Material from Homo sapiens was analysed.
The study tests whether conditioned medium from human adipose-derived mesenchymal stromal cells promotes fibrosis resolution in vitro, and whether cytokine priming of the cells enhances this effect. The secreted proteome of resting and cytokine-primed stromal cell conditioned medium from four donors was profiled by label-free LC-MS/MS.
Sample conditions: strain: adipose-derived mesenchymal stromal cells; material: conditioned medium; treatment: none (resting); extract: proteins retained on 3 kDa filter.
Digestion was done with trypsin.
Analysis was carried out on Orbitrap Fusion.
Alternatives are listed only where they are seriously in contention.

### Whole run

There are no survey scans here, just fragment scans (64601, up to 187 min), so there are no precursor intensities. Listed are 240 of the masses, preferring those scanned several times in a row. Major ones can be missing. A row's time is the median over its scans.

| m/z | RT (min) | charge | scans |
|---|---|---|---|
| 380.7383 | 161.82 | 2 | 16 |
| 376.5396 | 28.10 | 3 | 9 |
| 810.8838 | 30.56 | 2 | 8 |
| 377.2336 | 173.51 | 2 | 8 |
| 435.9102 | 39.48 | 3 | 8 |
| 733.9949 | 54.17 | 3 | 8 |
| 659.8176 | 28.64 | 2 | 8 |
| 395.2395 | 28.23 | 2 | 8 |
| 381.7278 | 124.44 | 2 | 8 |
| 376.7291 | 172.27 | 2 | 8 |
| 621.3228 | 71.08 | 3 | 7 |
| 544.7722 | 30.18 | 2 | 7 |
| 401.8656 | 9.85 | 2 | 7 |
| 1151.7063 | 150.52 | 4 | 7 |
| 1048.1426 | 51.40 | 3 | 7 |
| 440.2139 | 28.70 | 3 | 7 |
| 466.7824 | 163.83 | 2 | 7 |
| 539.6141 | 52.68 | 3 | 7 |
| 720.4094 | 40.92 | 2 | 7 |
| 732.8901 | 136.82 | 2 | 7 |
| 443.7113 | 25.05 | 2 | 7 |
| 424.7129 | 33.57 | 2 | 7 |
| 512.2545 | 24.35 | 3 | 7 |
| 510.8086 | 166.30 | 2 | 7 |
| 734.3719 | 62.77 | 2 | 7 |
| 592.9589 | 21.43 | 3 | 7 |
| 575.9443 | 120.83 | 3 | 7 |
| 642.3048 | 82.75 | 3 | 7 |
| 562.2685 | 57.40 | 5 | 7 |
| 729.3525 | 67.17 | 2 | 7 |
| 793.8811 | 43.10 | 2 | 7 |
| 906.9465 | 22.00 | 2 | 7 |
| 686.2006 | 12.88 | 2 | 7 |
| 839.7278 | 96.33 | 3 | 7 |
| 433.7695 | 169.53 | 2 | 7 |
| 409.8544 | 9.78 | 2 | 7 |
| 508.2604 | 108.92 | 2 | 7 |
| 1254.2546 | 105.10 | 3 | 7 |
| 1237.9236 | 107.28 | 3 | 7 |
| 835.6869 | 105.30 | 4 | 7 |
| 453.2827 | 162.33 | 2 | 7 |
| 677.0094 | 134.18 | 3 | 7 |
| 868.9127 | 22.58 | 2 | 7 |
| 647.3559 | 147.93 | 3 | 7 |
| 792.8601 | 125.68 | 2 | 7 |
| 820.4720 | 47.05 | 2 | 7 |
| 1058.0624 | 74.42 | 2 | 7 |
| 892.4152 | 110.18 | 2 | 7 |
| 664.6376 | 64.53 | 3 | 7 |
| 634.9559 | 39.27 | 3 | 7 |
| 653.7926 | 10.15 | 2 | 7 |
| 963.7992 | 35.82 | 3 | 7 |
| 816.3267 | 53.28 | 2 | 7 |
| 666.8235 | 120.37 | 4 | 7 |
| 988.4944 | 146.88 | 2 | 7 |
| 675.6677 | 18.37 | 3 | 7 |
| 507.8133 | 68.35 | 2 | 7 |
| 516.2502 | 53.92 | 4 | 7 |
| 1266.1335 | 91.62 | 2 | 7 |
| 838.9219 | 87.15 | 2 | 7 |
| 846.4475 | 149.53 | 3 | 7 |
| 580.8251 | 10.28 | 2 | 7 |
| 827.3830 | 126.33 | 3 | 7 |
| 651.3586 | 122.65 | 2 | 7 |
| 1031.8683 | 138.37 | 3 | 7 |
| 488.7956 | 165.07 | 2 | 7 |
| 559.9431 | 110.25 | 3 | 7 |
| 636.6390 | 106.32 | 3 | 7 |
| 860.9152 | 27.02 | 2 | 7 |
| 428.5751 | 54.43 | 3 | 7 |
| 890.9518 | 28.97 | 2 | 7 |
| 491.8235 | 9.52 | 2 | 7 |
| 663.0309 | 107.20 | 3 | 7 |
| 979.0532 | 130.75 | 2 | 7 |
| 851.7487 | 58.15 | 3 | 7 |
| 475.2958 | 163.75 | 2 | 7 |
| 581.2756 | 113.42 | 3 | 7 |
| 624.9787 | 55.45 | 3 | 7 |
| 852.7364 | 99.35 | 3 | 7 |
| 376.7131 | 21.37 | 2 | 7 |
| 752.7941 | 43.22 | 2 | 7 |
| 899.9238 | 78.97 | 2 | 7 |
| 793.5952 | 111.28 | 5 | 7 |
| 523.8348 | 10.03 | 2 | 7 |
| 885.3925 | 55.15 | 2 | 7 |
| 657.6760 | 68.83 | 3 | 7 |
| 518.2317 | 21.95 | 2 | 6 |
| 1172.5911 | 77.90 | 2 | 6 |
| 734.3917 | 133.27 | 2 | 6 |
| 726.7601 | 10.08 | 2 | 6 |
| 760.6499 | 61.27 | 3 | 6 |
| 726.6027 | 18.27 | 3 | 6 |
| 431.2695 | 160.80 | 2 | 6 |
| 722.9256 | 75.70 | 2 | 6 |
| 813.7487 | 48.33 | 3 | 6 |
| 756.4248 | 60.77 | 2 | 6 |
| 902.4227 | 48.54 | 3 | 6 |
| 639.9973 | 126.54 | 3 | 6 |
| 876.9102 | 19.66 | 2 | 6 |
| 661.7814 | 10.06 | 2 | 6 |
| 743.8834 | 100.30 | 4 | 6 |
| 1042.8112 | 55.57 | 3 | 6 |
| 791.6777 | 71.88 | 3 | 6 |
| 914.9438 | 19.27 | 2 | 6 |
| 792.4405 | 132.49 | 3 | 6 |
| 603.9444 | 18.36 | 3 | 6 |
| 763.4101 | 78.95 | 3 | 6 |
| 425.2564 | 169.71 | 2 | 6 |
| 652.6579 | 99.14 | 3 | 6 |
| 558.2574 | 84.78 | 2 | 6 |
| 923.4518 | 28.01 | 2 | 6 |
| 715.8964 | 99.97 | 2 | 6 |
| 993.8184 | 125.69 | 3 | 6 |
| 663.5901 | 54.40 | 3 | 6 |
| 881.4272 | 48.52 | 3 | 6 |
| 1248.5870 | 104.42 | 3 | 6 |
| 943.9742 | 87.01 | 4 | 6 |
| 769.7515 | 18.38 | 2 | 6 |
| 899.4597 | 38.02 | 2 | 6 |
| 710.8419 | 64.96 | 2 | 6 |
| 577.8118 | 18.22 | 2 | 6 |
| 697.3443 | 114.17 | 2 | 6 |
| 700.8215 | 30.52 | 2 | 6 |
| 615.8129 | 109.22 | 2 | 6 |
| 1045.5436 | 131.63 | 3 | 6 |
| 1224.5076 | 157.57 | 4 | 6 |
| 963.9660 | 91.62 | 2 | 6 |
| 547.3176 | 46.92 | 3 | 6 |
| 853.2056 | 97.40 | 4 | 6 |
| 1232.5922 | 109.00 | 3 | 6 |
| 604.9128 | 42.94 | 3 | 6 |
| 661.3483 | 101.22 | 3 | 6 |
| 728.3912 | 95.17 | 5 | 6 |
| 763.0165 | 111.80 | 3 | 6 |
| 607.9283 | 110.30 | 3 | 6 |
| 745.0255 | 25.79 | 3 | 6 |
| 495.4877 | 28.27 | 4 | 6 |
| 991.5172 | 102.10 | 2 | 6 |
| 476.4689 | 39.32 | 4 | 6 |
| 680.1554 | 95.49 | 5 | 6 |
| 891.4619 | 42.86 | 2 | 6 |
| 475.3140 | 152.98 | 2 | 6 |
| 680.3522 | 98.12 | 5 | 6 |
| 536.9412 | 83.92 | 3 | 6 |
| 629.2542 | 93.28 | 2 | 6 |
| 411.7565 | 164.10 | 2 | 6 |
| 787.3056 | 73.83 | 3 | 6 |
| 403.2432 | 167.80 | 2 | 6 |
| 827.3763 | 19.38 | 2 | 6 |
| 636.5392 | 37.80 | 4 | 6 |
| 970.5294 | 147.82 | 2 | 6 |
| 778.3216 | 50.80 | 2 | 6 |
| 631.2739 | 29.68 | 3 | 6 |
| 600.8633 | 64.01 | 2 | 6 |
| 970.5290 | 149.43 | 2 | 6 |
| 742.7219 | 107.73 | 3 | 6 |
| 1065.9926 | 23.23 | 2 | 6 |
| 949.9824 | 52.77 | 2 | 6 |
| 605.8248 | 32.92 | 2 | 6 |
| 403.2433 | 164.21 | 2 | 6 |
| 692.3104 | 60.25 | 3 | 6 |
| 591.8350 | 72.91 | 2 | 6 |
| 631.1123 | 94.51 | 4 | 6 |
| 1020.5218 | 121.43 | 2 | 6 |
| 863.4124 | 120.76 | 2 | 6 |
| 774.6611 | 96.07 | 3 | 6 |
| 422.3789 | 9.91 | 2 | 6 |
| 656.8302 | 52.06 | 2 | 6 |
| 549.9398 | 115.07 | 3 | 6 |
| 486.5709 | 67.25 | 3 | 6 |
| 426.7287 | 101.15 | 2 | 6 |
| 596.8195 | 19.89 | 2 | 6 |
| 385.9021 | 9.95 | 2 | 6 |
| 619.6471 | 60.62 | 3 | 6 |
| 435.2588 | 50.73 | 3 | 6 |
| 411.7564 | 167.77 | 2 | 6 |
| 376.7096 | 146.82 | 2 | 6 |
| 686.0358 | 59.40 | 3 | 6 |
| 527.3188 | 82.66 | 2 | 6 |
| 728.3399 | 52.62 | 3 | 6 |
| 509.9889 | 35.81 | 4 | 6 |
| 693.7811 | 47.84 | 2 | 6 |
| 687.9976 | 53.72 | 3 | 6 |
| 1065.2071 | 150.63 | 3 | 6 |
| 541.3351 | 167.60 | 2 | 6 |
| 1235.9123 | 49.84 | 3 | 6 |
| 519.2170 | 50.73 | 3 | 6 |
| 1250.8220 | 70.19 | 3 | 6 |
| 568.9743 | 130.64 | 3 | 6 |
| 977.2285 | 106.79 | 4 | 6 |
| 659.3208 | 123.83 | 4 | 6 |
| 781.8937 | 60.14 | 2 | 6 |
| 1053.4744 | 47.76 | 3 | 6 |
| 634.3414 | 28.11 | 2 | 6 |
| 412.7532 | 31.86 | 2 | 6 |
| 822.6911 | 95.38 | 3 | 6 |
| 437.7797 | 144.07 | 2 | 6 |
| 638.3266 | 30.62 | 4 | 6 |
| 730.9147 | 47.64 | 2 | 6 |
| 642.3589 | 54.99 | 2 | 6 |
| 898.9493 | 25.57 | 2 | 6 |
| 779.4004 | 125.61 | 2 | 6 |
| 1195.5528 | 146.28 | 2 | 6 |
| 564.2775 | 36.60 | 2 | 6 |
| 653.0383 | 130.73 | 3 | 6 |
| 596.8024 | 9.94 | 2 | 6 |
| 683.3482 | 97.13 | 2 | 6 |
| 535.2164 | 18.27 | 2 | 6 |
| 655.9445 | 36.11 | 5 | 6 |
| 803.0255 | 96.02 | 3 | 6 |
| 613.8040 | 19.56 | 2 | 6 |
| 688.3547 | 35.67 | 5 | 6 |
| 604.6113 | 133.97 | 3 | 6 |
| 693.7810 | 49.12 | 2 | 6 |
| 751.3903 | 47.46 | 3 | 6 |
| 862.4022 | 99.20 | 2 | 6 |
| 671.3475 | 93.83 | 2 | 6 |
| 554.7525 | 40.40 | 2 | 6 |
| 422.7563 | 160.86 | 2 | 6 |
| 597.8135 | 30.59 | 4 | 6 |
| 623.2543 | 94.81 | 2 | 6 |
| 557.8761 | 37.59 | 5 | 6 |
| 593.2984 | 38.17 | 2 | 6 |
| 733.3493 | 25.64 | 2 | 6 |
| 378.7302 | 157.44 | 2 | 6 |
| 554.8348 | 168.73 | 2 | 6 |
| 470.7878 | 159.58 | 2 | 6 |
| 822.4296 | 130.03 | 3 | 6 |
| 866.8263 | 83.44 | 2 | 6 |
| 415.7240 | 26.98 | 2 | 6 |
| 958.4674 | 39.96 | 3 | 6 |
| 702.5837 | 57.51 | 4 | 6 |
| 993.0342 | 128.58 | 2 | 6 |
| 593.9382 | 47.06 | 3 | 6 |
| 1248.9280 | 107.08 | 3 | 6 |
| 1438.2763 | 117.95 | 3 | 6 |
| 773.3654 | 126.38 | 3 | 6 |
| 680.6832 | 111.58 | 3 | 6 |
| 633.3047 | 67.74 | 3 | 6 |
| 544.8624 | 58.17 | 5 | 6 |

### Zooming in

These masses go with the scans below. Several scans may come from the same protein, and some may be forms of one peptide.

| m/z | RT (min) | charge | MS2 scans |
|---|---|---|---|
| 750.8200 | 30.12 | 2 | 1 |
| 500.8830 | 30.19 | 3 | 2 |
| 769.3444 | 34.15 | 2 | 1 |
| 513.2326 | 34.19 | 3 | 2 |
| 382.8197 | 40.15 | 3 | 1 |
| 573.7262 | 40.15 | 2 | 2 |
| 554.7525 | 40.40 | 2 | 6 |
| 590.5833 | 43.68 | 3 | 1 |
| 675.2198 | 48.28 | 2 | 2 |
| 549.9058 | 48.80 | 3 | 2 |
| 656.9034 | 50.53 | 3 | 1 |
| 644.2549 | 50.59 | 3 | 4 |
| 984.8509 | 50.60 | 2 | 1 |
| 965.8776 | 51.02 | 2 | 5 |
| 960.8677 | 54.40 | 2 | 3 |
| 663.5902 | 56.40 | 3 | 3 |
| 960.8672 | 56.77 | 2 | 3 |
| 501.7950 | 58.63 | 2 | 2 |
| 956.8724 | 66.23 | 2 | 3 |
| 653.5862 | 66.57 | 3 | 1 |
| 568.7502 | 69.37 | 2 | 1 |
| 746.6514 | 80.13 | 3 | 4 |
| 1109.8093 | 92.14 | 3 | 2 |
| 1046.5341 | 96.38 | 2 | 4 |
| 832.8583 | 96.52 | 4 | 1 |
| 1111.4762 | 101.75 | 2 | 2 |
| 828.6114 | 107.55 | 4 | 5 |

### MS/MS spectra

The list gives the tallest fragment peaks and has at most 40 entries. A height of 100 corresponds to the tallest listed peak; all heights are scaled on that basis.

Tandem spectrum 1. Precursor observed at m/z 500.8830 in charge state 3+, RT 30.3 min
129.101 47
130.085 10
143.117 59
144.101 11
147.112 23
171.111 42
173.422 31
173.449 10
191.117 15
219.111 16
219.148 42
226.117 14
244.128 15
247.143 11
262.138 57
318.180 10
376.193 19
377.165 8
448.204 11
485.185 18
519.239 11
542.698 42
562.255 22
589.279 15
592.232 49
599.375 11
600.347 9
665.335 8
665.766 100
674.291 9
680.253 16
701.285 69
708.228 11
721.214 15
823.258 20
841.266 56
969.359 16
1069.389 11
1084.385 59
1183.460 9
Peaks accounted for: 147.112: y1, 262.138: y2, 377.165: y3, 448.204: y4, 519.239: y5, 680.253: y6, 841.266: y7, 969.359: y8, 485.185: y8^2+, 1084.385: y9, 542.698: y9^2+, 1183.460: y10, 592.232: y10^2+, 665.766: y11^2+, 701.285: y12^2+, 171.111: b2, 318.180: b3, 129.101: y1-H2O, 130.085: y1-NH3, 244.128: y2-H2O, 823.258: y7-H2O, 143.117: a2, 191.117: int AF-CO, 219.111: int AF, 219.148: int FV-CO, 247.143: int FV
Plausible peptides: {"VAFVDKC[Carboxymethyl]C[Carboxymethyl]AADDK": "99%"}
From: Albumin (ALB, P02769, Bos taurus), a common contaminant

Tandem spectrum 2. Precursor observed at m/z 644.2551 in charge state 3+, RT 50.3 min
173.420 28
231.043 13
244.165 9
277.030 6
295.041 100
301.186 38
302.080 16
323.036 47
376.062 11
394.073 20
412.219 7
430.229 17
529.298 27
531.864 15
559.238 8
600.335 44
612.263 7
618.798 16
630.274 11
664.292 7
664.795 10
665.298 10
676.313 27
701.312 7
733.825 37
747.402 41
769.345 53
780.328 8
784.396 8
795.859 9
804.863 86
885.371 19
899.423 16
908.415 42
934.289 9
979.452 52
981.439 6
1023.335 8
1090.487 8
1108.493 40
Peaks accounted for: 244.165: y2, 301.186: y3, 430.229: y4, 529.298: y5, 600.335: y6, 747.402: y7, 908.415: y8, 979.452: y9, 1108.493: y10, 618.798: y11^2+, 676.313: y12^2+, 733.825: y13^2+, 769.345: y14^2+, 804.863: y15^2+, 885.371: y16^2+, 323.036: b2, 394.073: b3, 1023.335: b9, 412.219: y4-H2O, 1090.487: y10-H2O, 795.859: y15-H2O^2+, 376.062: b3-H2O, 934.289: b8-H2O, 295.041: a2
Plausible peptides: {"C[Carboxymethyl]C[Carboxymethyl]AADDKEAC[Carboxymethyl]FAVEGPK": "99%"}
From: Albumin (ALB, P02769, Bos taurus), a common contaminant

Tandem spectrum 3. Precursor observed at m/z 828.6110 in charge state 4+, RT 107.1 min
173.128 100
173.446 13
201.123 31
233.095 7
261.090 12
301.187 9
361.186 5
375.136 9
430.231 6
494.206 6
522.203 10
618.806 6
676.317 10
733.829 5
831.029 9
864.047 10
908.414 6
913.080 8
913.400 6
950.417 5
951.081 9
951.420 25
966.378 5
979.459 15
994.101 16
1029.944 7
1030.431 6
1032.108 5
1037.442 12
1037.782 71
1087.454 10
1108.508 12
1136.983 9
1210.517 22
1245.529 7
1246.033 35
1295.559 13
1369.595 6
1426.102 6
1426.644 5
Against scan 2, the neutral mass is about 1380.67 Da heavier. Shared peaks include that scan's y3, y4, y8, y9, y10, y11^2+, y12^2+ and y13^2+.
Peaks accounted for: 301.187: y3, 430.231: y4, 908.414: y8, 979.459: y9, 1108.508: y10, 618.806: y11^2+, 676.317: y12^2+, 733.829: y13^2+, 1029.944: y18^2+, 1087.454: y19^2+, 1136.983: y20^2+, 1210.517: y21^2+, 1246.033: y22^2+, 831.029: y22^3+, 1295.559: y23^2+, 864.047: y23^3+, 913.080: y24^3+, 1426.102: y25^2+, 951.081: y25^3+, 994.101: y26^3+, 1037.782: y27^3+, 201.123: b2, 173.128: a2, 233.095: int ME-CO, 261.090: int ME, 361.186: int NFV, 375.136: int MEN, 522.203: int MENF, 951.420: y25^3+ 13C
Plausible peptides: {"TVMENFVAFVDKC[Carboxymethyl]C[Carboxymethyl]AADDKEAC[Carboxymethyl]FAVEGPK": "99%"}
From: Albumin (ALB, P02769, Bos taurus), a common contaminant

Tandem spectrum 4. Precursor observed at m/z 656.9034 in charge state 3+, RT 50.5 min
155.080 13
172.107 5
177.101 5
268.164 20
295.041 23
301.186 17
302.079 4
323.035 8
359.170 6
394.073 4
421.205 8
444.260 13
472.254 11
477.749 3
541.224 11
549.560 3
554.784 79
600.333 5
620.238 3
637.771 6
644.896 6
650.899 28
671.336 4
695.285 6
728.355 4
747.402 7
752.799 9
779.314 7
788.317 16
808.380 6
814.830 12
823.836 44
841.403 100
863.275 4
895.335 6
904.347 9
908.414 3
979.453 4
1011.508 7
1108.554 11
Peaks accounted for: -
Plausible peptides: unknown

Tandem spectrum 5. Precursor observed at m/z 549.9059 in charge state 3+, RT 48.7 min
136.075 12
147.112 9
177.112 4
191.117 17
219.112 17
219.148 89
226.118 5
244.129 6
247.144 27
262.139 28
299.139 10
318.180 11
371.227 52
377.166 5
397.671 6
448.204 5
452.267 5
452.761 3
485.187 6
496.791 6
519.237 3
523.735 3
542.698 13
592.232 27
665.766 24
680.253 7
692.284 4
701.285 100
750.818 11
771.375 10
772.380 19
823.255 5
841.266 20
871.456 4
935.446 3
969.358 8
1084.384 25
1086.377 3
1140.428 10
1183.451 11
Compared with scan 1, this peptide measures about 147.07 Da heavier. Recurring here: scan 1's y8, y8^2+, y9, y9^2+, y10, y10^2+, y11^2+ and y12^2+. Moved by the same mass: that scan's b2 to 318.180 (b3 here).
Peaks accounted for: 147.112: y1, 262.139: y2, 377.166: y3, 448.204: y4, 519.237: y5, 680.253: y6, 841.266: y7, 969.358: y8, 485.187: y8^2+, 1084.384: y9, 542.698: y9^2+, 1183.451: y10, 592.232: y10^2+, 665.766: y11^2+, 701.285: y12^2+, 750.818: y13^2+, 247.144: b2, 318.180: b3, 244.129: y2-H2O, 823.255: y7-H2O, 692.284: y12-H2O^2+, 219.148: a2, 191.117: int AF-CO, 219.112: int AF
Plausible peptides: {"FVAFVDKC[Carboxymethyl]C[Carboxymethyl]AADDK": "99%"}
From: Albumin (ALB, P02769, Bos taurus), a common contaminant

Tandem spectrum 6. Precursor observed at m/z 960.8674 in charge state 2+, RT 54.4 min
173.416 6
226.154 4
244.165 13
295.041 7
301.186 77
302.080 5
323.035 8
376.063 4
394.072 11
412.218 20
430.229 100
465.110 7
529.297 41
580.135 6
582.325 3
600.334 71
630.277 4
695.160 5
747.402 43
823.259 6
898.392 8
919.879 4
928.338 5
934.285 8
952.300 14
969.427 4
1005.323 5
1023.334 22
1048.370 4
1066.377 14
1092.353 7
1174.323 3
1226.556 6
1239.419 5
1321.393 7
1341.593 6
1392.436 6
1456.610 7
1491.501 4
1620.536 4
Against scan 2, the neutral mass is about 10.02 Da lighter. Recurring here: that scan's b3, b9, y2, y3, y4, y5, y6 and y7. Shifted by that mass: scan 2's y8 to 898.392, y9 to 969.427.
Peaks accounted for: 244.165: y2, 301.186: y3, 430.229: y4, 529.297: y5, 600.334: y6, 747.402: y7, 898.392: y8, 969.427: y9, 1226.556: y11, 1341.593: y12, 1456.610: y13, 323.035: b2, 394.072: b3, 465.110: b4, 580.135: b5, 695.160: b6, 823.259: b7, 952.300: b8, 1023.334: b9, 1174.323: b10, 1321.393: b11, 1392.436: b12, 1491.501: b13, 1620.536: b14, 226.154: y2-H2O, 412.218: y4-H2O, 582.325: y6-H2O, 376.063: b3-H2O, 934.285: b8-H2O, 1005.323: b9-H2O, 295.041: a2
Plausible peptides: {"C[Carboxymethyl]C[Carboxymethyl]AADDKEAC[Trioxidation]FAVEGPK": "90%"}
From: Albumin (ALB, P02769, Bos taurus), a common contaminant

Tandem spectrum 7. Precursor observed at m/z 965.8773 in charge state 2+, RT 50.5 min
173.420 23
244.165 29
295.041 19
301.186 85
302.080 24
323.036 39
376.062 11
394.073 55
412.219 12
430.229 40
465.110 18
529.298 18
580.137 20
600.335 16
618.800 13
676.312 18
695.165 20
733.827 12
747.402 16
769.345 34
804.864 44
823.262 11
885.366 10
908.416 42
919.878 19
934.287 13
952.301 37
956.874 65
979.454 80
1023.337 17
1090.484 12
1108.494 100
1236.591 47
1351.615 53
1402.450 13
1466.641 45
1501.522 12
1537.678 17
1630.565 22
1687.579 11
Same neutral mass as scan 2, at another charge and at about the same time. Shared peaks include scan 2's y9, y10, y11^2+, y12^2+, y13^2+, y14^2+, y15^2+ and y16^2+.
Peaks accounted for: 244.165: y2, 301.186: y3, 430.229: y4, 529.298: y5, 600.335: y6, 747.402: y7, 908.416: y8, 979.454: y9, 1108.494: y10, 1236.591: y11, 618.800: y11^2+, 1351.615: y12, 676.312: y12^2+, 1466.641: y13, 733.827: y13^2+, 1537.678: y14, 769.345: y14^2+, 804.864: y15^2+, 885.366: y16^2+, 323.036: b2, 394.073: b3, 465.110: b4, 580.137: b5, 695.165: b6, 823.262: b7, 952.301: b8, 1023.337: b9, 1402.450: b12, 1501.522: b13, 1630.565: b14, 1687.579: b15, 412.219: y4-H2O, 1090.484: y10-H2O, 376.062: b3-H2O, 934.287: b8-H2O, 295.041: a2, 956.874: parent-H2O^2+
Plausible peptides: {"C[Carboxymethyl]C[Carboxymethyl]AADDKEAC[Carboxymethyl]FAVEGPK": "99%"}
From: Albumin (ALB, P02769, Bos taurus), a common contaminant

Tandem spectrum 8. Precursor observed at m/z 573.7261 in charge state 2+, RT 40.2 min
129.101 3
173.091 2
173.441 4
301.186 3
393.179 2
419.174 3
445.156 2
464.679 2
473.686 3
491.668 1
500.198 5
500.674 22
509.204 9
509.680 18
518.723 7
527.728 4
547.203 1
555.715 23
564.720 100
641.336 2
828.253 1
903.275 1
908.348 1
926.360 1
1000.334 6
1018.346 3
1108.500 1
Peaks accounted for: 301.186: y3, 393.179: y7^2+, 473.686: y8^2+, 509.204: y9^2+, 1000.334: b9, 129.101: y1-H2O, 464.679: y8-H2O^2+, 500.198: y9-H2O^2+, 828.253: b7-H2O, 173.091: a2, 564.720: parent-H2O^2+
Plausible peptides: {"EAC[Carboxymethyl]FAVEGPK with a calcium ion in place of two protons (+37.947 Da); the site is not settled": "90%"}
From: Albumin (ALB, P02769, Bos taurus), a common contaminant

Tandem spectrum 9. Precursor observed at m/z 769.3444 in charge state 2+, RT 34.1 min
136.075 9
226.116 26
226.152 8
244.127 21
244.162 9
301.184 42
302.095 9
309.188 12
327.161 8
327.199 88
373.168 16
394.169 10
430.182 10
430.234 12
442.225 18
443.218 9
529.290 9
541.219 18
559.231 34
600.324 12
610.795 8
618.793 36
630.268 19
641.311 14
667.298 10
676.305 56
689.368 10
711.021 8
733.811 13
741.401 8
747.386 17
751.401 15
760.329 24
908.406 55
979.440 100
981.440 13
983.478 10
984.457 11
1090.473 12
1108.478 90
Against scan 7, the neutral mass is about 393.07 Da lighter. Shared peaks include scan 7's y6, y7, y8, y9, y10, y11^2+, y12^2+ and y13^2+. Shifted by that mass: that scan's b6 to 302.095 (b3 here), b8 to 559.231 (b5 here), b9 to 630.268 (b6 here).
Peaks accounted for: 244.162: y2, 301.184: y3, 529.290: y5, 600.324: y6, 747.386: y7, 908.406: y8, 979.440: y9, 1108.478: y10, 618.793: y11^2+, 676.305: y12^2+, 733.811: y13^2+, 302.095: b3, 430.182: b4, 559.231: b5, 630.268: b6, 226.152: y2-H2O, 1090.473: y10-H2O, 667.298: y12-H2O^2+, 541.219: b5-H2O, 760.329: parent-H2O^2+, 244.127: int DK, 373.168: int DKE
Plausible peptides: {"ADDKEAC[Carboxymethyl]FAVEGPK": "99%"}
From: Albumin (ALB, P02769, Bos taurus), a common contaminant

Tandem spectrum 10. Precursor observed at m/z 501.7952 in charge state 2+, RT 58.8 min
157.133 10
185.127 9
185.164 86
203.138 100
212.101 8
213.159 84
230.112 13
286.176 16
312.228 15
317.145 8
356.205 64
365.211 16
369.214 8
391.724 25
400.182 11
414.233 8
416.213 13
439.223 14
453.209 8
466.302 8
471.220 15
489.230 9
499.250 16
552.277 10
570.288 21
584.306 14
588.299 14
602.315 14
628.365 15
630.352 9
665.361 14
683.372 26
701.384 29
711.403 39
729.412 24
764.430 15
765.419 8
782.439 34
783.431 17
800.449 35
Peaks accounted for: 203.138: y2, 213.159: b2, 312.228: b3, 628.365: b6, 729.412: b7, 800.449: b8, 185.127: y2-H2O, 711.403: b7-H2O, 782.439: b8-H2O, 185.164: a2, 212.101: int TQ-H2O, 230.112: int TQ, 286.176: int VVS, 317.145: int STQ, 414.233: int QTAL, 416.213: int VSTQ
Plausible peptides: {"LVVSTQTALA": "80%"}
From: Albumin (ALB, P02769, Bos taurus), a common contaminant, if the peptide is right

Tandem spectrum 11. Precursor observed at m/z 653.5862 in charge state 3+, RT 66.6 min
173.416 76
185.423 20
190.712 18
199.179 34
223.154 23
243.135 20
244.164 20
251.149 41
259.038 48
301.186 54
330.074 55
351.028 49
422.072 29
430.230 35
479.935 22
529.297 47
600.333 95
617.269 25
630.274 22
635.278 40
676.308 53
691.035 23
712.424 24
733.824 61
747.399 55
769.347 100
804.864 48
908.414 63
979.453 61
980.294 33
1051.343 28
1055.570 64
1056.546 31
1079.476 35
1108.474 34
Relative to scan 2, this peptide measures about 27.99 Da heavier. The peaks in common include that scan's y6, y7, y8, y9, y12^2+, y13^2+, y14^2+ and y15^2+. Shifted by that mass: scan 2's b2 to 351.028, b3 to 422.072, b9 to 1051.343.
Peaks accounted for: 244.164: y2, 301.186: y3, 430.230: y4, 529.297: y5, 600.333: y6, 747.399: y7, 908.414: y8, 979.453: y9, 676.308: y12^2+, 733.824: y13^2+, 769.347: y14^2+, 804.864: y15^2+, 351.028: b2, 422.072: b3, 980.294: b8, 1051.343: b9
Plausible peptides: {"[Formyl]-C[Carboxymethyl]C[Carboxymethyl]AADDKEAC[Carboxymethyl]FAVEGPK": "90%"}
From: Albumin (ALB, P02769, Bos taurus), a common contaminant

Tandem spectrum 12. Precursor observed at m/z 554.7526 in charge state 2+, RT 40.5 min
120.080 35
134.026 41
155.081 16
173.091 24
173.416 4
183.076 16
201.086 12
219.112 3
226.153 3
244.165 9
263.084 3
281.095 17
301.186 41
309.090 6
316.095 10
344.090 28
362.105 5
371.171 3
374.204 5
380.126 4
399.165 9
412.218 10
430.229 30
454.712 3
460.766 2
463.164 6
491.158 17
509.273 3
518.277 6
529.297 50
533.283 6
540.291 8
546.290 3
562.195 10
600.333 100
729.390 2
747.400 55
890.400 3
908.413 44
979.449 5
Compared with scan 8, this peptide measures about 37.95 Da lighter. Shared peaks include that scan's y3. Shifted by that mass, divided by the ion's charge: that scan's y7^2+ to 374.204, y8^2+ to 454.712.
Peaks accounted for: 244.165: y2, 301.186: y3, 430.229: y4, 529.297: y5, 600.333: y6, 747.400: y7, 374.204: y7^2+, 908.413: y8, 454.712: y8^2+, 979.449: y9, 201.086: b2, 226.153: y2-H2O, 412.218: y4-H2O, 729.390: y7-H2O, 890.400: y8-H2O, 183.076: b2-H2O, 344.090: b3-H2O, 491.158: b4-H2O, 562.195: b5-H2O, 173.091: a2, 155.081: int GP, 219.112: int FA, 281.095: int C[Carboxymethyl]F-CO, 309.090: int C[Carboxymethyl]F, 380.126: int AC[Carboxymethyl]F, 120.080: F immonium
Plausible peptides: {"EAC[Carboxymethyl]FAVEGPK": "99%"}
From: Albumin (ALB, P02769, Bos taurus), a common contaminant

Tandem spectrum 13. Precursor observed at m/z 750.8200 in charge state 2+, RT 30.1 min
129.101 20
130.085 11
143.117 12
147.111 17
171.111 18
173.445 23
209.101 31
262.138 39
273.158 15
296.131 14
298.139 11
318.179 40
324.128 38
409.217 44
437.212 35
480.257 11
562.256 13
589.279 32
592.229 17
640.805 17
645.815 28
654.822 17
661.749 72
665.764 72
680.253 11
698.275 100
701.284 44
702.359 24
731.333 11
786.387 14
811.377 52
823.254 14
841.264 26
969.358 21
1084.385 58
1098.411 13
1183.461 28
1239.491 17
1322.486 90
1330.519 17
The same neutral mass as scan 1, at another charge and at about the same time. The peaks in common include scan 1's y6, y7, y8, y9, y10, y10^2+, y11^2+ and y12^2+.
Peaks accounted for: 147.111: y1, 262.138: y2, 680.253: y6, 841.264: y7, 969.358: y8, 1084.385: y9, 1183.461: y10, 592.229: y10^2+, 1330.519: y11, 665.764: y11^2+, 701.284: y12^2+, 171.111: b2, 318.179: b3, 1239.491: b11, 129.101: y1-H2O, 130.085: y1-NH3, 823.254: y7-H2O, 143.117: a2
Plausible peptides: {"VAFVDKC[Carboxymethyl]C[Carboxymethyl]AADDK": "99%"}
From: Albumin (ALB, P02769, Bos taurus), a common contaminant

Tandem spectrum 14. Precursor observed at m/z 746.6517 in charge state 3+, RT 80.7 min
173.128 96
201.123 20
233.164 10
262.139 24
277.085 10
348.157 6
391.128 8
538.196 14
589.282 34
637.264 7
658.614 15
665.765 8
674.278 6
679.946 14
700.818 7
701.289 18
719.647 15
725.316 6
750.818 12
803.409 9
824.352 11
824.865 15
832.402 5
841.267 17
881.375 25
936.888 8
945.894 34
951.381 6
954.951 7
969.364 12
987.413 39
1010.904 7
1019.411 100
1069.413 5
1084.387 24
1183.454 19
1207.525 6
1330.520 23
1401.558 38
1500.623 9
Relative to scan 5, this peptide measures about 590.24 Da heavier. The peaks in common include that scan's y2, y7, y8, y9, y10, y11^2+, y12^2+ and y13^2+.
Peaks accounted for: 262.139: y2, 841.267: y7, 969.364: y8, 1084.387: y9, 1183.454: y10, 1330.520: y11, 665.765: y11^2+, 1401.558: y12, 701.289: y12^2+, 1500.623: y13, 750.818: y13^2+, 824.352: y14^2+, 881.375: y15^2+, 945.894: y16^2+, 1019.411: y17^2+, 679.946: y17^3+, 201.123: b2, 348.157: b3, 936.888: y16-H2O^2+, 987.413: y17-CH4SO^2+, 1010.904: y17-NH3^2+, 173.128: a2, 725.316: parent-CH4SO^3+, 277.085: int M[Oxidation]E, 391.128: int M[Oxidation]EN, 538.196: int M[Oxidation]ENF
Plausible peptides: {"TVM[Oxidation]ENFVAFVDKC[Carboxymethyl]C[Carboxymethyl]AADDK": "99%"}
From: Albumin (ALB, P02769, Bos taurus), a common contaminant

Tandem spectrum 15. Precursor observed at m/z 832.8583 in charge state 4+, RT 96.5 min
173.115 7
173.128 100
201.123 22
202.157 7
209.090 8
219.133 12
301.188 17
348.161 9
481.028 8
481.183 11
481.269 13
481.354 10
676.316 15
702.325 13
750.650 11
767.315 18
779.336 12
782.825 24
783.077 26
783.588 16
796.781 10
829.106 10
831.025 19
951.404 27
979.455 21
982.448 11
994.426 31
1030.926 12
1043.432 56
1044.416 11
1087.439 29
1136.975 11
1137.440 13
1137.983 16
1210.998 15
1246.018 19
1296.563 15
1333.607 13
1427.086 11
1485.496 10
Compared with scan 3, the neutral mass is about 16.99 Da heavier. The peaks in common include scan 3's b2, y3, y9, y12^2+, y19^2+, y20^2+, y22^2+ and y22^3+. Shifted by that mass, divided by the ion's charge: scan 3's y27^3+ to 1043.432.
Peaks accounted for: 301.188: y3, 979.455: y9, 676.316: y12^2+, 1087.439: y19^2+, 1136.975: y20^2+, 1246.018: y22^2+, 831.025: y22^3+, 951.404: y25^3+, 994.426: y26^3+, 1043.432: y27^3+, 782.825: y27^4+, 201.123: b2, 348.161: b3, 1210.998: b21^2+, 1333.607: y12-H2O, 173.128: a2, 783.077: y27^4+ 13C
Plausible peptides: {"TVM[Oxidation]EN[Deamidated]FVAFVDKC[Carboxymethyl]C[Carboxymethyl]AADDKEAC[Carboxymethyl]FAVEGPK": "70%", "TVM[Oxidation]ENFVAFVDKC[Carboxymethyl]C[Carboxymethyl]AADDKEAC[Carboxymethyl]FAVEGPK selected as M+1": "15%"}
Either deamidation, or the instrument picked a heavier isotope.
From: Albumin (ALB, P02769, Bos taurus), a common contaminant

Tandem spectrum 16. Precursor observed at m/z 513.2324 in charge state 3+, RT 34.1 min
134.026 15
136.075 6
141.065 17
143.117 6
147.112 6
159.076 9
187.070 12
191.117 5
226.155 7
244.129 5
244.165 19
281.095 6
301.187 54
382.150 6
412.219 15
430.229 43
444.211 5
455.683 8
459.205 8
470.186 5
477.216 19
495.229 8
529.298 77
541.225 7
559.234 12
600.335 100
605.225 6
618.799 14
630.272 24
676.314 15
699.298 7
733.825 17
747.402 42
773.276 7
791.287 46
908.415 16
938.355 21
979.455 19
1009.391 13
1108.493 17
Same neutral mass as scan 9, in a different charge state and at about the same time. The peaks in common include that scan's y6, y7, y8, y9, y10, y11^2+, y12^2+ and y13^2+.
Peaks accounted for: 147.112: y1, 244.165: y2, 301.187: y3, 430.229: y4, 529.298: y5, 600.335: y6, 747.402: y7, 908.415: y8, 979.455: y9, 1108.493: y10, 618.799: y11^2+, 676.314: y12^2+, 733.825: y13^2+, 187.070: b2, 559.234: b5, 630.272: b6, 791.287: b7, 938.355: b8, 1009.391: b9, 226.155: y2-H2O, 412.219: y4-H2O, 541.225: b5-H2O, 773.276: b7-H2O, 159.076: a2, 244.129: int DK, 444.211: int DKEA
Plausible peptides: {"ADDKEAC[Carboxymethyl]FAVEGPK": "99%"}
From: Albumin (ALB, P02769, Bos taurus), a common contaminant

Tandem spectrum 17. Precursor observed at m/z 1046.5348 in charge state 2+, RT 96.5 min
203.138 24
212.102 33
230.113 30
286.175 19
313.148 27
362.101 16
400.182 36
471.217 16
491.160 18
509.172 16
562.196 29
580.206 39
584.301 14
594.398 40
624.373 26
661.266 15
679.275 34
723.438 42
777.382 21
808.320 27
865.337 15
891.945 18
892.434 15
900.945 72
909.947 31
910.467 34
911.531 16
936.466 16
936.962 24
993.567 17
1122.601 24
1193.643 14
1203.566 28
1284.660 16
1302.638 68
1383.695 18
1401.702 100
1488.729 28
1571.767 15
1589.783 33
Peaks accounted for: 203.138: y2, 362.101: b3, 509.172: b4, 580.206: b5, 679.275: b6, 808.320: b7, 865.337: b8, 1203.566: b11, 1302.638: b12, 1401.702: b13, 1488.729: b14, 1589.783: b15, 909.947: b17^2+, 491.160: b4-H2O, 562.196: b5-H2O, 661.266: b6-H2O, 1383.695: b13-H2O, 1571.767: b15-H2O, 900.945: b17-H2O^2+, 936.466: b18-H2O^2+, 212.102: int TQ-H2O, 230.113: int TQ, 286.175: int VVS, 936.962: b18-H2O^2+ 13C
Plausible peptides: {"EAC[Carboxymethyl]FAVEGPKLVVSTQTALA": "99%"}
From: Albumin (ALB, P02769, Bos taurus), a common contaminant

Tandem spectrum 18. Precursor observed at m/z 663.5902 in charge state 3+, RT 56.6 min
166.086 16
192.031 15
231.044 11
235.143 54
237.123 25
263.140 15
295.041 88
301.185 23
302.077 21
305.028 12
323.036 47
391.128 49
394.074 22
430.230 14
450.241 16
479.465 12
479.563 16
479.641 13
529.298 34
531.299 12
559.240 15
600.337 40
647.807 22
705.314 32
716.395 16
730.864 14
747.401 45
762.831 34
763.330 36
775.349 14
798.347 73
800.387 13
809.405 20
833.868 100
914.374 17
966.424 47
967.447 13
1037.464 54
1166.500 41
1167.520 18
Peaks accounted for: -
Plausible peptides: not identified

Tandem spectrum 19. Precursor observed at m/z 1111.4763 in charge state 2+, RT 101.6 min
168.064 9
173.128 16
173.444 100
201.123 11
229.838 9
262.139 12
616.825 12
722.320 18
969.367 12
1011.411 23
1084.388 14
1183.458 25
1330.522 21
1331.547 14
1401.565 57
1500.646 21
Against scan 14, the neutral mass is about 16.00 Da lighter. Shared peaks include that scan's b2, y2, y8, y9, y10, y11, y12 and y13. Shifted by that mass, divided by the ion's charge: scan 14's y17^2+ to 1011.411.
Peaks accounted for: 262.139: y2, 969.367: y8, 1084.388: y9, 1183.458: y10, 1330.522: y11, 1401.565: y12, 1500.646: y13, 1011.411: y17^2+, 201.123: b2, 722.320: b6, 173.128: a2
Plausible peptides: {"TVMENFVAFVDKC[Carboxymethyl]C[Carboxymethyl]AADDK": "90%"}
From: Albumin (ALB, P02769, Bos taurus), a common contaminant

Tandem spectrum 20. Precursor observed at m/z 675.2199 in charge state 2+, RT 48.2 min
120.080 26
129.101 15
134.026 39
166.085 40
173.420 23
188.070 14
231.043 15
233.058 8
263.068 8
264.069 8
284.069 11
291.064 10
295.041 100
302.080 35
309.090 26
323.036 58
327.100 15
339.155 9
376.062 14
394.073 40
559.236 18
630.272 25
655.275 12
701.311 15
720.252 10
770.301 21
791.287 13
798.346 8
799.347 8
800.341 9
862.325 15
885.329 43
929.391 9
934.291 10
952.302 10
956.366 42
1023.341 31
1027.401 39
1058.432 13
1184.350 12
Against scan 7, this peptide measures about 581.31 Da lighter. Recurring here: that scan's b2, b3, b8 and b9. Moved by the same mass: that scan's y7 to 166.085 (y1 here), y8 to 327.100 (y2 here), y11 to 655.275 (y5 here), y12 to 770.301 (y6 here), y13 to 885.329 (y7 here).
Peaks accounted for: 166.085: y1, 327.100: y2, 655.275: y5, 770.301: y6, 885.329: y7, 956.366: y8, 1027.401: y9, 323.036: b2, 394.073: b3, 952.302: b8, 1023.341: b9, 1184.350: b10, 309.090: y2-H2O, 376.062: b3-H2O, 934.291: b8-H2O, 134.026: a1, 295.041: a2, 233.058: int C[Carboxymethyl]A, 120.080: F immonium
Plausible peptides: {"C[Carboxymethyl]C[Carboxymethyl]AADDKEAC[Carboxymethyl]F": "99%"}
From: Albumin (ALB, P02769, Bos taurus), a common contaminant

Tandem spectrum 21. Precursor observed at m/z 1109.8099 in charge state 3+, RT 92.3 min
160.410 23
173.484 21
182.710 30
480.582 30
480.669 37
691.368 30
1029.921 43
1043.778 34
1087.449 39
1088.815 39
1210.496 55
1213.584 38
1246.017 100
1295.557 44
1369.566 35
Compared with scan 3, this peptide measures about 15.99 Da heavier. The peaks in common include that scan's y18^2+, y19^2+, y22^2+ and y23^2+.
Peaks accounted for: 1029.921: y18^2+, 1087.449: y19^2+, 1246.017: y22^2+, 1295.557: y23^2+, 1210.496: b21^2+
Plausible peptides: {"TVM[Oxidation]ENFVAFVDKC[Carboxymethyl]C[Carboxymethyl]AADDKEAC[Carboxymethyl]FAVEGPK": "60%"}
From: Albumin (ALB, P02769, Bos taurus), a common contaminant, if the peptide is right

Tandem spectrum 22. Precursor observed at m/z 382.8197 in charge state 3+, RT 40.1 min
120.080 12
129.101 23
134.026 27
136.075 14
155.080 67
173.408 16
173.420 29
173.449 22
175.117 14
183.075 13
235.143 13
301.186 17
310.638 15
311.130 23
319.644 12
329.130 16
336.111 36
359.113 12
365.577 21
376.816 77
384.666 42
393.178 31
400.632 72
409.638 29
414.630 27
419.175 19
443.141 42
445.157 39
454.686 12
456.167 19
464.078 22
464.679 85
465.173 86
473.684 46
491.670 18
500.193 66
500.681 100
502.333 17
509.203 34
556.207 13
The same neutral mass as scan 8, in a different charge state and at about the same time. Recurring here: that scan's y3, y7^2+, y8^2+ and y9^2+.
Peaks accounted for: 301.186: y3, 319.644: y6^2+, 393.178: y7^2+, 473.684: y8^2+, 509.203: y9^2+, 129.101: y1-H2O, 310.638: y6-H2O^2+, 311.130: y6-NH3^2+, 384.666: y7-NH3^2+, 464.679: y8-H2O^2+, 465.173: y8-NH3^2+, 500.193: y9-H2O^2+, 183.075: b2-H2O, 376.816: parent-H2O^3+, 155.080: int GP, 120.080: F immonium
Plausible peptides: {"EAC[Carboxymethyl]FAVEGPK, carrying a calcium ion in place of two protons (+37.947 Da) at an undetermined site": "90%"}
From: Albumin (ALB, P02769, Bos taurus), a common contaminant

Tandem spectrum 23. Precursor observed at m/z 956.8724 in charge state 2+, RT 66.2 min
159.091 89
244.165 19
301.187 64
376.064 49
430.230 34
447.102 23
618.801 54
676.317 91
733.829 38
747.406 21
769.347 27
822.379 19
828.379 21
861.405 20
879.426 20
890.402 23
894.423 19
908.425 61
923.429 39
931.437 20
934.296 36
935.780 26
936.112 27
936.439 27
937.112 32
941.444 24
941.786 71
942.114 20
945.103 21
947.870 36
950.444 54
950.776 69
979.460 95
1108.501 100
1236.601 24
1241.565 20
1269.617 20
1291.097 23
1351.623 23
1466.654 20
Peaks accounted for: -
Plausible peptides: no reliable match

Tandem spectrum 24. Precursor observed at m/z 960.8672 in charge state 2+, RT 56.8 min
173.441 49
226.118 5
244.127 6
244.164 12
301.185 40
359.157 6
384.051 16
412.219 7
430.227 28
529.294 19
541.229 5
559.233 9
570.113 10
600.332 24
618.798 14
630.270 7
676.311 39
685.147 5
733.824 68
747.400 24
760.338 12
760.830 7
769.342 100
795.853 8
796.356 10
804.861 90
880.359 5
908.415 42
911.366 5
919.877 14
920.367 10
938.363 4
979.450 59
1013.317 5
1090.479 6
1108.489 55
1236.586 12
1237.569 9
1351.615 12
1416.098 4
The same precursor as scan 6, but 2 min later. A modification may sit on another residue here, which would move the fragments between the two sites. The peaks in common include scan 6's y2, y3, y4, y5, y6 and y7.
Peaks accounted for: 244.164: y2, 301.185: y3, 430.227: y4, 529.294: y5, 600.332: y6, 747.400: y7, 908.415: y8, 979.450: y9, 1108.489: y10, 1236.586: y11, 618.798: y11^2+, 1351.615: y12, 676.311: y12^2+, 733.824: y13^2+, 769.342: y14^2+, 804.861: y15^2+, 384.051: b3, 570.113: b5, 685.147: b6, 1013.317: b9, 412.219: y4-H2O, 1090.479: y10-H2O, 760.338: y14-H2O^2+, 760.830: y14-NH3^2+, 795.853: y15-H2O^2+, 244.127: int DK, 359.157: int DDK, 796.356: y15-H2O^2+ 13C
Plausible peptides: {"C[Trioxidation]C[Carboxymethyl]AADDKEAC[Carboxymethyl]FAVEGPK": "90%"}
From: Albumin (ALB, P02769, Bos taurus), a common contaminant

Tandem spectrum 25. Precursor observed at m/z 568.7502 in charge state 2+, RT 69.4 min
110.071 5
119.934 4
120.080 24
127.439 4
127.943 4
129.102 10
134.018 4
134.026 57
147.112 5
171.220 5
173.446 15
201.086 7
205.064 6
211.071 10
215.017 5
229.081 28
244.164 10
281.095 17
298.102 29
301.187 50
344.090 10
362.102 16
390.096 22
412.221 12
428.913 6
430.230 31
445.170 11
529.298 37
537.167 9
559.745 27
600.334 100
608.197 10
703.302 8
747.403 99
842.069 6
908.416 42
Relative to scan 12, the neutral mass is about 28.00 Da heavier. Shared peaks include scan 12's y2, y3, y4, y5, y6, y7 and y8. Shifted by that mass: scan 12's b2 to 229.081.
Peaks accounted for: 147.112: y1, 244.164: y2, 301.187: y3, 430.230: y4, 529.298: y5, 600.334: y6, 747.403: y7, 908.416: y8, 229.081: b2, 390.096: b3, 537.167: b4, 608.197: b5, 129.102: y1-H2O, 412.221: y4-H2O, 211.071: b2-H2O, 201.086: a2, 362.102: a3, 559.745: parent-H2O^2+, 120.080: F immonium
Plausible peptides: {"[Formyl]-EAC[Carboxymethyl]FAVEGPK": "90%"}
From: Albumin (ALB, P02769, Bos taurus), a common contaminant

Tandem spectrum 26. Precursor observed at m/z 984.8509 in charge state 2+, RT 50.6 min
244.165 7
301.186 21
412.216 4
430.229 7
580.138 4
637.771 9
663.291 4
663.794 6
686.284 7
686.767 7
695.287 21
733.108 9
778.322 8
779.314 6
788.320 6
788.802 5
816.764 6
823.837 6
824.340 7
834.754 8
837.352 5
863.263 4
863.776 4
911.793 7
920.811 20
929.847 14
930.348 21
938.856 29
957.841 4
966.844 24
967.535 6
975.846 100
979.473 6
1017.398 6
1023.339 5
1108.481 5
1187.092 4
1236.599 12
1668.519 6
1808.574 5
Against scan 2, the neutral mass is about 37.94 Da heavier. The peaks in common include that scan's y2, y3, y4, y9 and y10. Moved by the same mass, divided by the ion's charge: that scan's y12^2+ to 695.287, y14^2+ to 788.320, y15^2+ to 823.837.
Peaks accounted for: 244.165: y2, 301.186: y3, 430.229: y4, 979.473: y9, 1108.481: y10, 1236.599: y11, 695.287: y12^2+, 788.320: y14^2+, 823.837: y15^2+, 580.138: b5, 733.108: b6, 1668.519: b14, 834.754: b14^2+, 863.263: b15^2+, 911.793: b16^2+, 412.216: y4-H2O, 686.284: y12-H2O^2+, 686.767: y12-NH3^2+, 779.314: y14-H2O^2+, 975.846: parent-H2O^2+, 824.340: y15^2+ 13C
Plausible peptides: {"C[Carboxymethyl]C[Carboxymethyl]AADDKEAC[Carboxymethyl]FAVEGPK + a calcium ion in place of two protons (+37.947 Da) (site open)": "90%"}
From: Albumin (ALB, P02769, Bos taurus), a common contaminant

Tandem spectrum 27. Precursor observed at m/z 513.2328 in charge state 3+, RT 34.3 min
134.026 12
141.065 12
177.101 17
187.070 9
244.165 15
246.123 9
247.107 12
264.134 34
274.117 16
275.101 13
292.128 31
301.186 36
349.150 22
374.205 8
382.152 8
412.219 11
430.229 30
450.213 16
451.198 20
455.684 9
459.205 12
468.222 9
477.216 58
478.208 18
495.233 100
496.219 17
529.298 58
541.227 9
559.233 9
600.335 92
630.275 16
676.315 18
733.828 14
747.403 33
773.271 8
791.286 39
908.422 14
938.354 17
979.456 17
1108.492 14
Same precursor as scan 16 and at about the same time. Shared peaks include that scan's y5, y6, y7, y8, y9, y10, y12^2+ and y13^2+.
Peaks accounted for: 244.165: y2, 301.186: y3, 430.229: y4, 529.298: y5, 600.335: y6, 747.403: y7, 374.205: y7^2+, 908.422: y8, 979.456: y9, 1108.492: y10, 676.315: y12^2+, 733.828: y13^2+, 187.070: b2, 559.233: b5, 630.275: b6, 791.286: b7, 938.354: b8, 412.219: y4-H2O, 541.227: b5-H2O, 773.271: b7-H2O
Plausible peptides: {"ADDKEAC[Carboxymethyl]FAVEGPK": "99%"}
From: Albumin (ALB, P02769, Bos taurus), a common contaminant

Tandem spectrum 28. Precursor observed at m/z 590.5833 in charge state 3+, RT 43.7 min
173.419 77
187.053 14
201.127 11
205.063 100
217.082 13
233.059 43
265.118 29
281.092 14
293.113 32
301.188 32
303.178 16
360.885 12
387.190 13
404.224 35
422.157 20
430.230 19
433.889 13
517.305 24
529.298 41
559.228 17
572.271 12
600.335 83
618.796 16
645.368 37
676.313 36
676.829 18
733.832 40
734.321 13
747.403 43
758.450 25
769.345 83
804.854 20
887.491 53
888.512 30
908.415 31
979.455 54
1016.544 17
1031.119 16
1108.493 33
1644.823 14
Compared with scan 7, this peptide measures about 161.01 Da lighter. Shared peaks include that scan's y8, y9, y10, y11^2+, y12^2+, y13^2+, y14^2+ and y15^2+. Moved by the same mass: scan 7's b3 to 233.059 (b2 here).
Peaks accounted for: 301.188: y3, 430.230: y4, 529.298: y5, 600.335: y6, 747.403: y7, 908.415: y8, 979.455: y9, 1108.493: y10, 618.796: y11^2+, 676.313: y12^2+, 733.832: y13^2+, 769.345: y14^2+, 804.854: y15^2+, 233.059: b2, 205.063: a2
Plausible peptides: {"C[Carboxymethyl]AADDKEAC[Carboxymethyl]FAVEGPK": "99%"}
From: Albumin (ALB, P02769, Bos taurus), a common contaminant

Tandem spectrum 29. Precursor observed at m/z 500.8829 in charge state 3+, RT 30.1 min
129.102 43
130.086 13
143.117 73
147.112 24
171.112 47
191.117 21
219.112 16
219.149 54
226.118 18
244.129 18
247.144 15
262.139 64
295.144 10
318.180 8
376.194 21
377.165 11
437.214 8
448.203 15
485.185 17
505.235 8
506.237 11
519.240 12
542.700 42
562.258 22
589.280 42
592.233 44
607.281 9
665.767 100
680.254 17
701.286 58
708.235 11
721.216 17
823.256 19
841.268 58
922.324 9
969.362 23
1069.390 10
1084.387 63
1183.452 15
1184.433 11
Same precursor as scan 1 and at about the same time. Shared peaks include scan 1's y8, y8^2+, y9, y9^2+, y10, y10^2+, y11^2+ and y12^2+.
Peaks accounted for: 147.112: y1, 262.139: y2, 377.165: y3, 448.203: y4, 519.240: y5, 680.254: y6, 841.268: y7, 969.362: y8, 485.185: y8^2+, 1084.387: y9, 542.700: y9^2+, 1183.452: y10, 592.233: y10^2+, 665.767: y11^2+, 701.286: y12^2+, 171.112: b2, 318.180: b3, 129.102: y1-H2O, 130.086: y1-NH3, 244.129: y2-H2O, 823.256: y7-H2O, 143.117: a2, 191.117: int AF-CO, 219.112: int AF, 219.149: int FV-CO, 247.144: int FV
Plausible peptides: {"VAFVDKC[Carboxymethyl]C[Carboxymethyl]AADDK": "99%"}
From: Albumin (ALB, P02769, Bos taurus), a common contaminant

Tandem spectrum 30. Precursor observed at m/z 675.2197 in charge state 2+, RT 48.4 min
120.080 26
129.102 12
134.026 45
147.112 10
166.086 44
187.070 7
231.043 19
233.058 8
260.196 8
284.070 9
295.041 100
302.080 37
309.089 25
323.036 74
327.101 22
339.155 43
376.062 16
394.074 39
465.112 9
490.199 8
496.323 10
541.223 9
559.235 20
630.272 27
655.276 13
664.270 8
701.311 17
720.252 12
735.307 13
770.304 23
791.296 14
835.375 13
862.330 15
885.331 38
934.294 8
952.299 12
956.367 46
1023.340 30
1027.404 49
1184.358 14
The same precursor as scan 20 and at about the same time. The peaks in common include scan 20's b10, y1, y2, y5, y6, y7, y8 and y9.
Peaks accounted for: 166.086: y1, 327.101: y2, 655.276: y5, 770.304: y6, 885.331: y7, 956.367: y8, 1027.404: y9, 323.036: b2, 394.074: b3, 465.112: b4, 952.299: b8, 1023.340: b9, 1184.358: b10, 309.089: y2-H2O, 376.062: b3-H2O, 934.294: b8-H2O, 134.026: a1, 295.041: a2, 187.070: int AD, 233.058: int C[Carboxymethyl]A, 490.199: int KEAC[Carboxymethyl], 120.080: F immonium
Plausible peptides: {"C[Carboxymethyl]C[Carboxymethyl]AADDKEAC[Carboxymethyl]F": "99%"}
From: Albumin (ALB, P02769, Bos taurus), a common contaminant

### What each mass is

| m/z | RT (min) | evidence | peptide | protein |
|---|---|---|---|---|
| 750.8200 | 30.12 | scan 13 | VAFVDKC[Carboxymethyl]C[Carboxymethyl]AADDK | ALB of Bos taurus, a contaminant |
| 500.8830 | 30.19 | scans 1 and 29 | VAFVDKC[Carboxymethyl]C[Carboxymethyl]AADDK | ALB of Bos taurus, a contaminant |
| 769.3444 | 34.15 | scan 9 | ADDKEAC[Carboxymethyl]FAVEGPK | ALB of Bos taurus, a contaminant |
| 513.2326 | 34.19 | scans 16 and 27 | ADDKEAC[Carboxymethyl]FAVEGPK | ALB of Bos taurus, a contaminant |
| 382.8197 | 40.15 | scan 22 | EAC[Carboxymethyl]FAVEGPK, carrying a calcium ion in place of two protons (+37.947 Da) at an undetermined site | ALB of Bos taurus, a contaminant |
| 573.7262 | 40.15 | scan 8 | EAC[Carboxymethyl]FAVEGPK and a calcium ion in place of two protons (+37.947 Da), position not fixed by the fragments | ALB of Bos taurus, a contaminant |
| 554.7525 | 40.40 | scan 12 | EAC[Carboxymethyl]FAVEGPK | ALB of Bos taurus, a contaminant |
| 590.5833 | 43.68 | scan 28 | C[Carboxymethyl]AADDKEAC[Carboxymethyl]FAVEGPK | ALB of Bos taurus, a contaminant |
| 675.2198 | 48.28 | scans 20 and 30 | C[Carboxymethyl]C[Carboxymethyl]AADDKEAC[Carboxymethyl]F | ALB of Bos taurus, a contaminant |
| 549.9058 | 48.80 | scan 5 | FVAFVDKC[Carboxymethyl]C[Carboxymethyl]AADDK | ALB of Bos taurus, a contaminant |
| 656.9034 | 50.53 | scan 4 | unknown | - |
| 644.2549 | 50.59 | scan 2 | C[Carboxymethyl]C[Carboxymethyl]AADDKEAC[Carboxymethyl]FAVEGPK | ALB of Bos taurus, a contaminant |
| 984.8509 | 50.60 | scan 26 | C[Carboxymethyl]C[Carboxymethyl]AADDKEAC[Carboxymethyl]FAVEGPK + a calcium ion in place of two protons (+37.947 Da) (site open) | ALB of Bos taurus, a contaminant |
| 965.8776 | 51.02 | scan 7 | C[Carboxymethyl]C[Carboxymethyl]AADDKEAC[Carboxymethyl]FAVEGPK | ALB of Bos taurus, a contaminant |
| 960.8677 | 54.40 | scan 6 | C[Carboxymethyl]C[Carboxymethyl]AADDKEAC[Trioxidation]FAVEGPK | ALB of Bos taurus, a contaminant |
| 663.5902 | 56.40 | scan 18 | unknown | - |
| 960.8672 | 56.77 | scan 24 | C[Trioxidation]C[Carboxymethyl]AADDKEAC[Carboxymethyl]FAVEGPK | ALB of Bos taurus, a contaminant |
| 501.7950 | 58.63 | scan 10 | LVVSTQTALA (uncertain) | ALB of Bos taurus, a contaminant, if the peptide is right |
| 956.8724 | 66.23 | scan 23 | unknown | - |
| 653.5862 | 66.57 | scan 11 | [Formyl]-C[Carboxymethyl]C[Carboxymethyl]AADDKEAC[Carboxymethyl]FAVEGPK | ALB of Bos taurus, a contaminant |
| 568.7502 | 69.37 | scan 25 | [Formyl]-EAC[Carboxymethyl]FAVEGPK | ALB of Bos taurus, a contaminant |
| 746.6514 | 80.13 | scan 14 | TVM[Oxidation]ENFVAFVDKC[Carboxymethyl]C[Carboxymethyl]AADDK | ALB of Bos taurus, a contaminant |
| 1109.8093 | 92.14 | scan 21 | TVM[Oxidation]ENFVAFVDKC[Carboxymethyl]C[Carboxymethyl]AADDKEAC[Carboxymethyl]FAVEGPK (uncertain) | ALB of Bos taurus, a contaminant, if the peptide is right |
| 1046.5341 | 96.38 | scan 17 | EAC[Carboxymethyl]FAVEGPKLVVSTQTALA | ALB of Bos taurus, a contaminant |
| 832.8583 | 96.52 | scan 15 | TVM[Oxidation]EN[Deamidated]FVAFVDKC[Carboxymethyl]C[Carboxymethyl]AADDKEAC[Carboxymethyl]FAVEGPK (uncertain) | ALB of Bos taurus, a contaminant |
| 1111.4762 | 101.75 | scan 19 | TVMENFVAFVDKC[Carboxymethyl]C[Carboxymethyl]AADDK | ALB of Bos taurus, a contaminant |
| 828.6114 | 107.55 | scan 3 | TVMENFVAFVDKC[Carboxymethyl]C[Carboxymethyl]AADDKEAC[Carboxymethyl]FAVEGPK | ALB of Bos taurus, a contaminant |

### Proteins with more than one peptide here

- Scans 1, 2, 3, 5, 6, 7, 8, 9, 11, 12, 13, 14, 15, 16, 17, 19, 20, 22, 24, 25, 26, 27, 28, 29 and 30: 10 peptides of Albumin (ALB, P02769, Bos taurus), a common contaminant. These scans cover residues 569-607 of its 607 residues. Scans 10 and 21 may belong here too.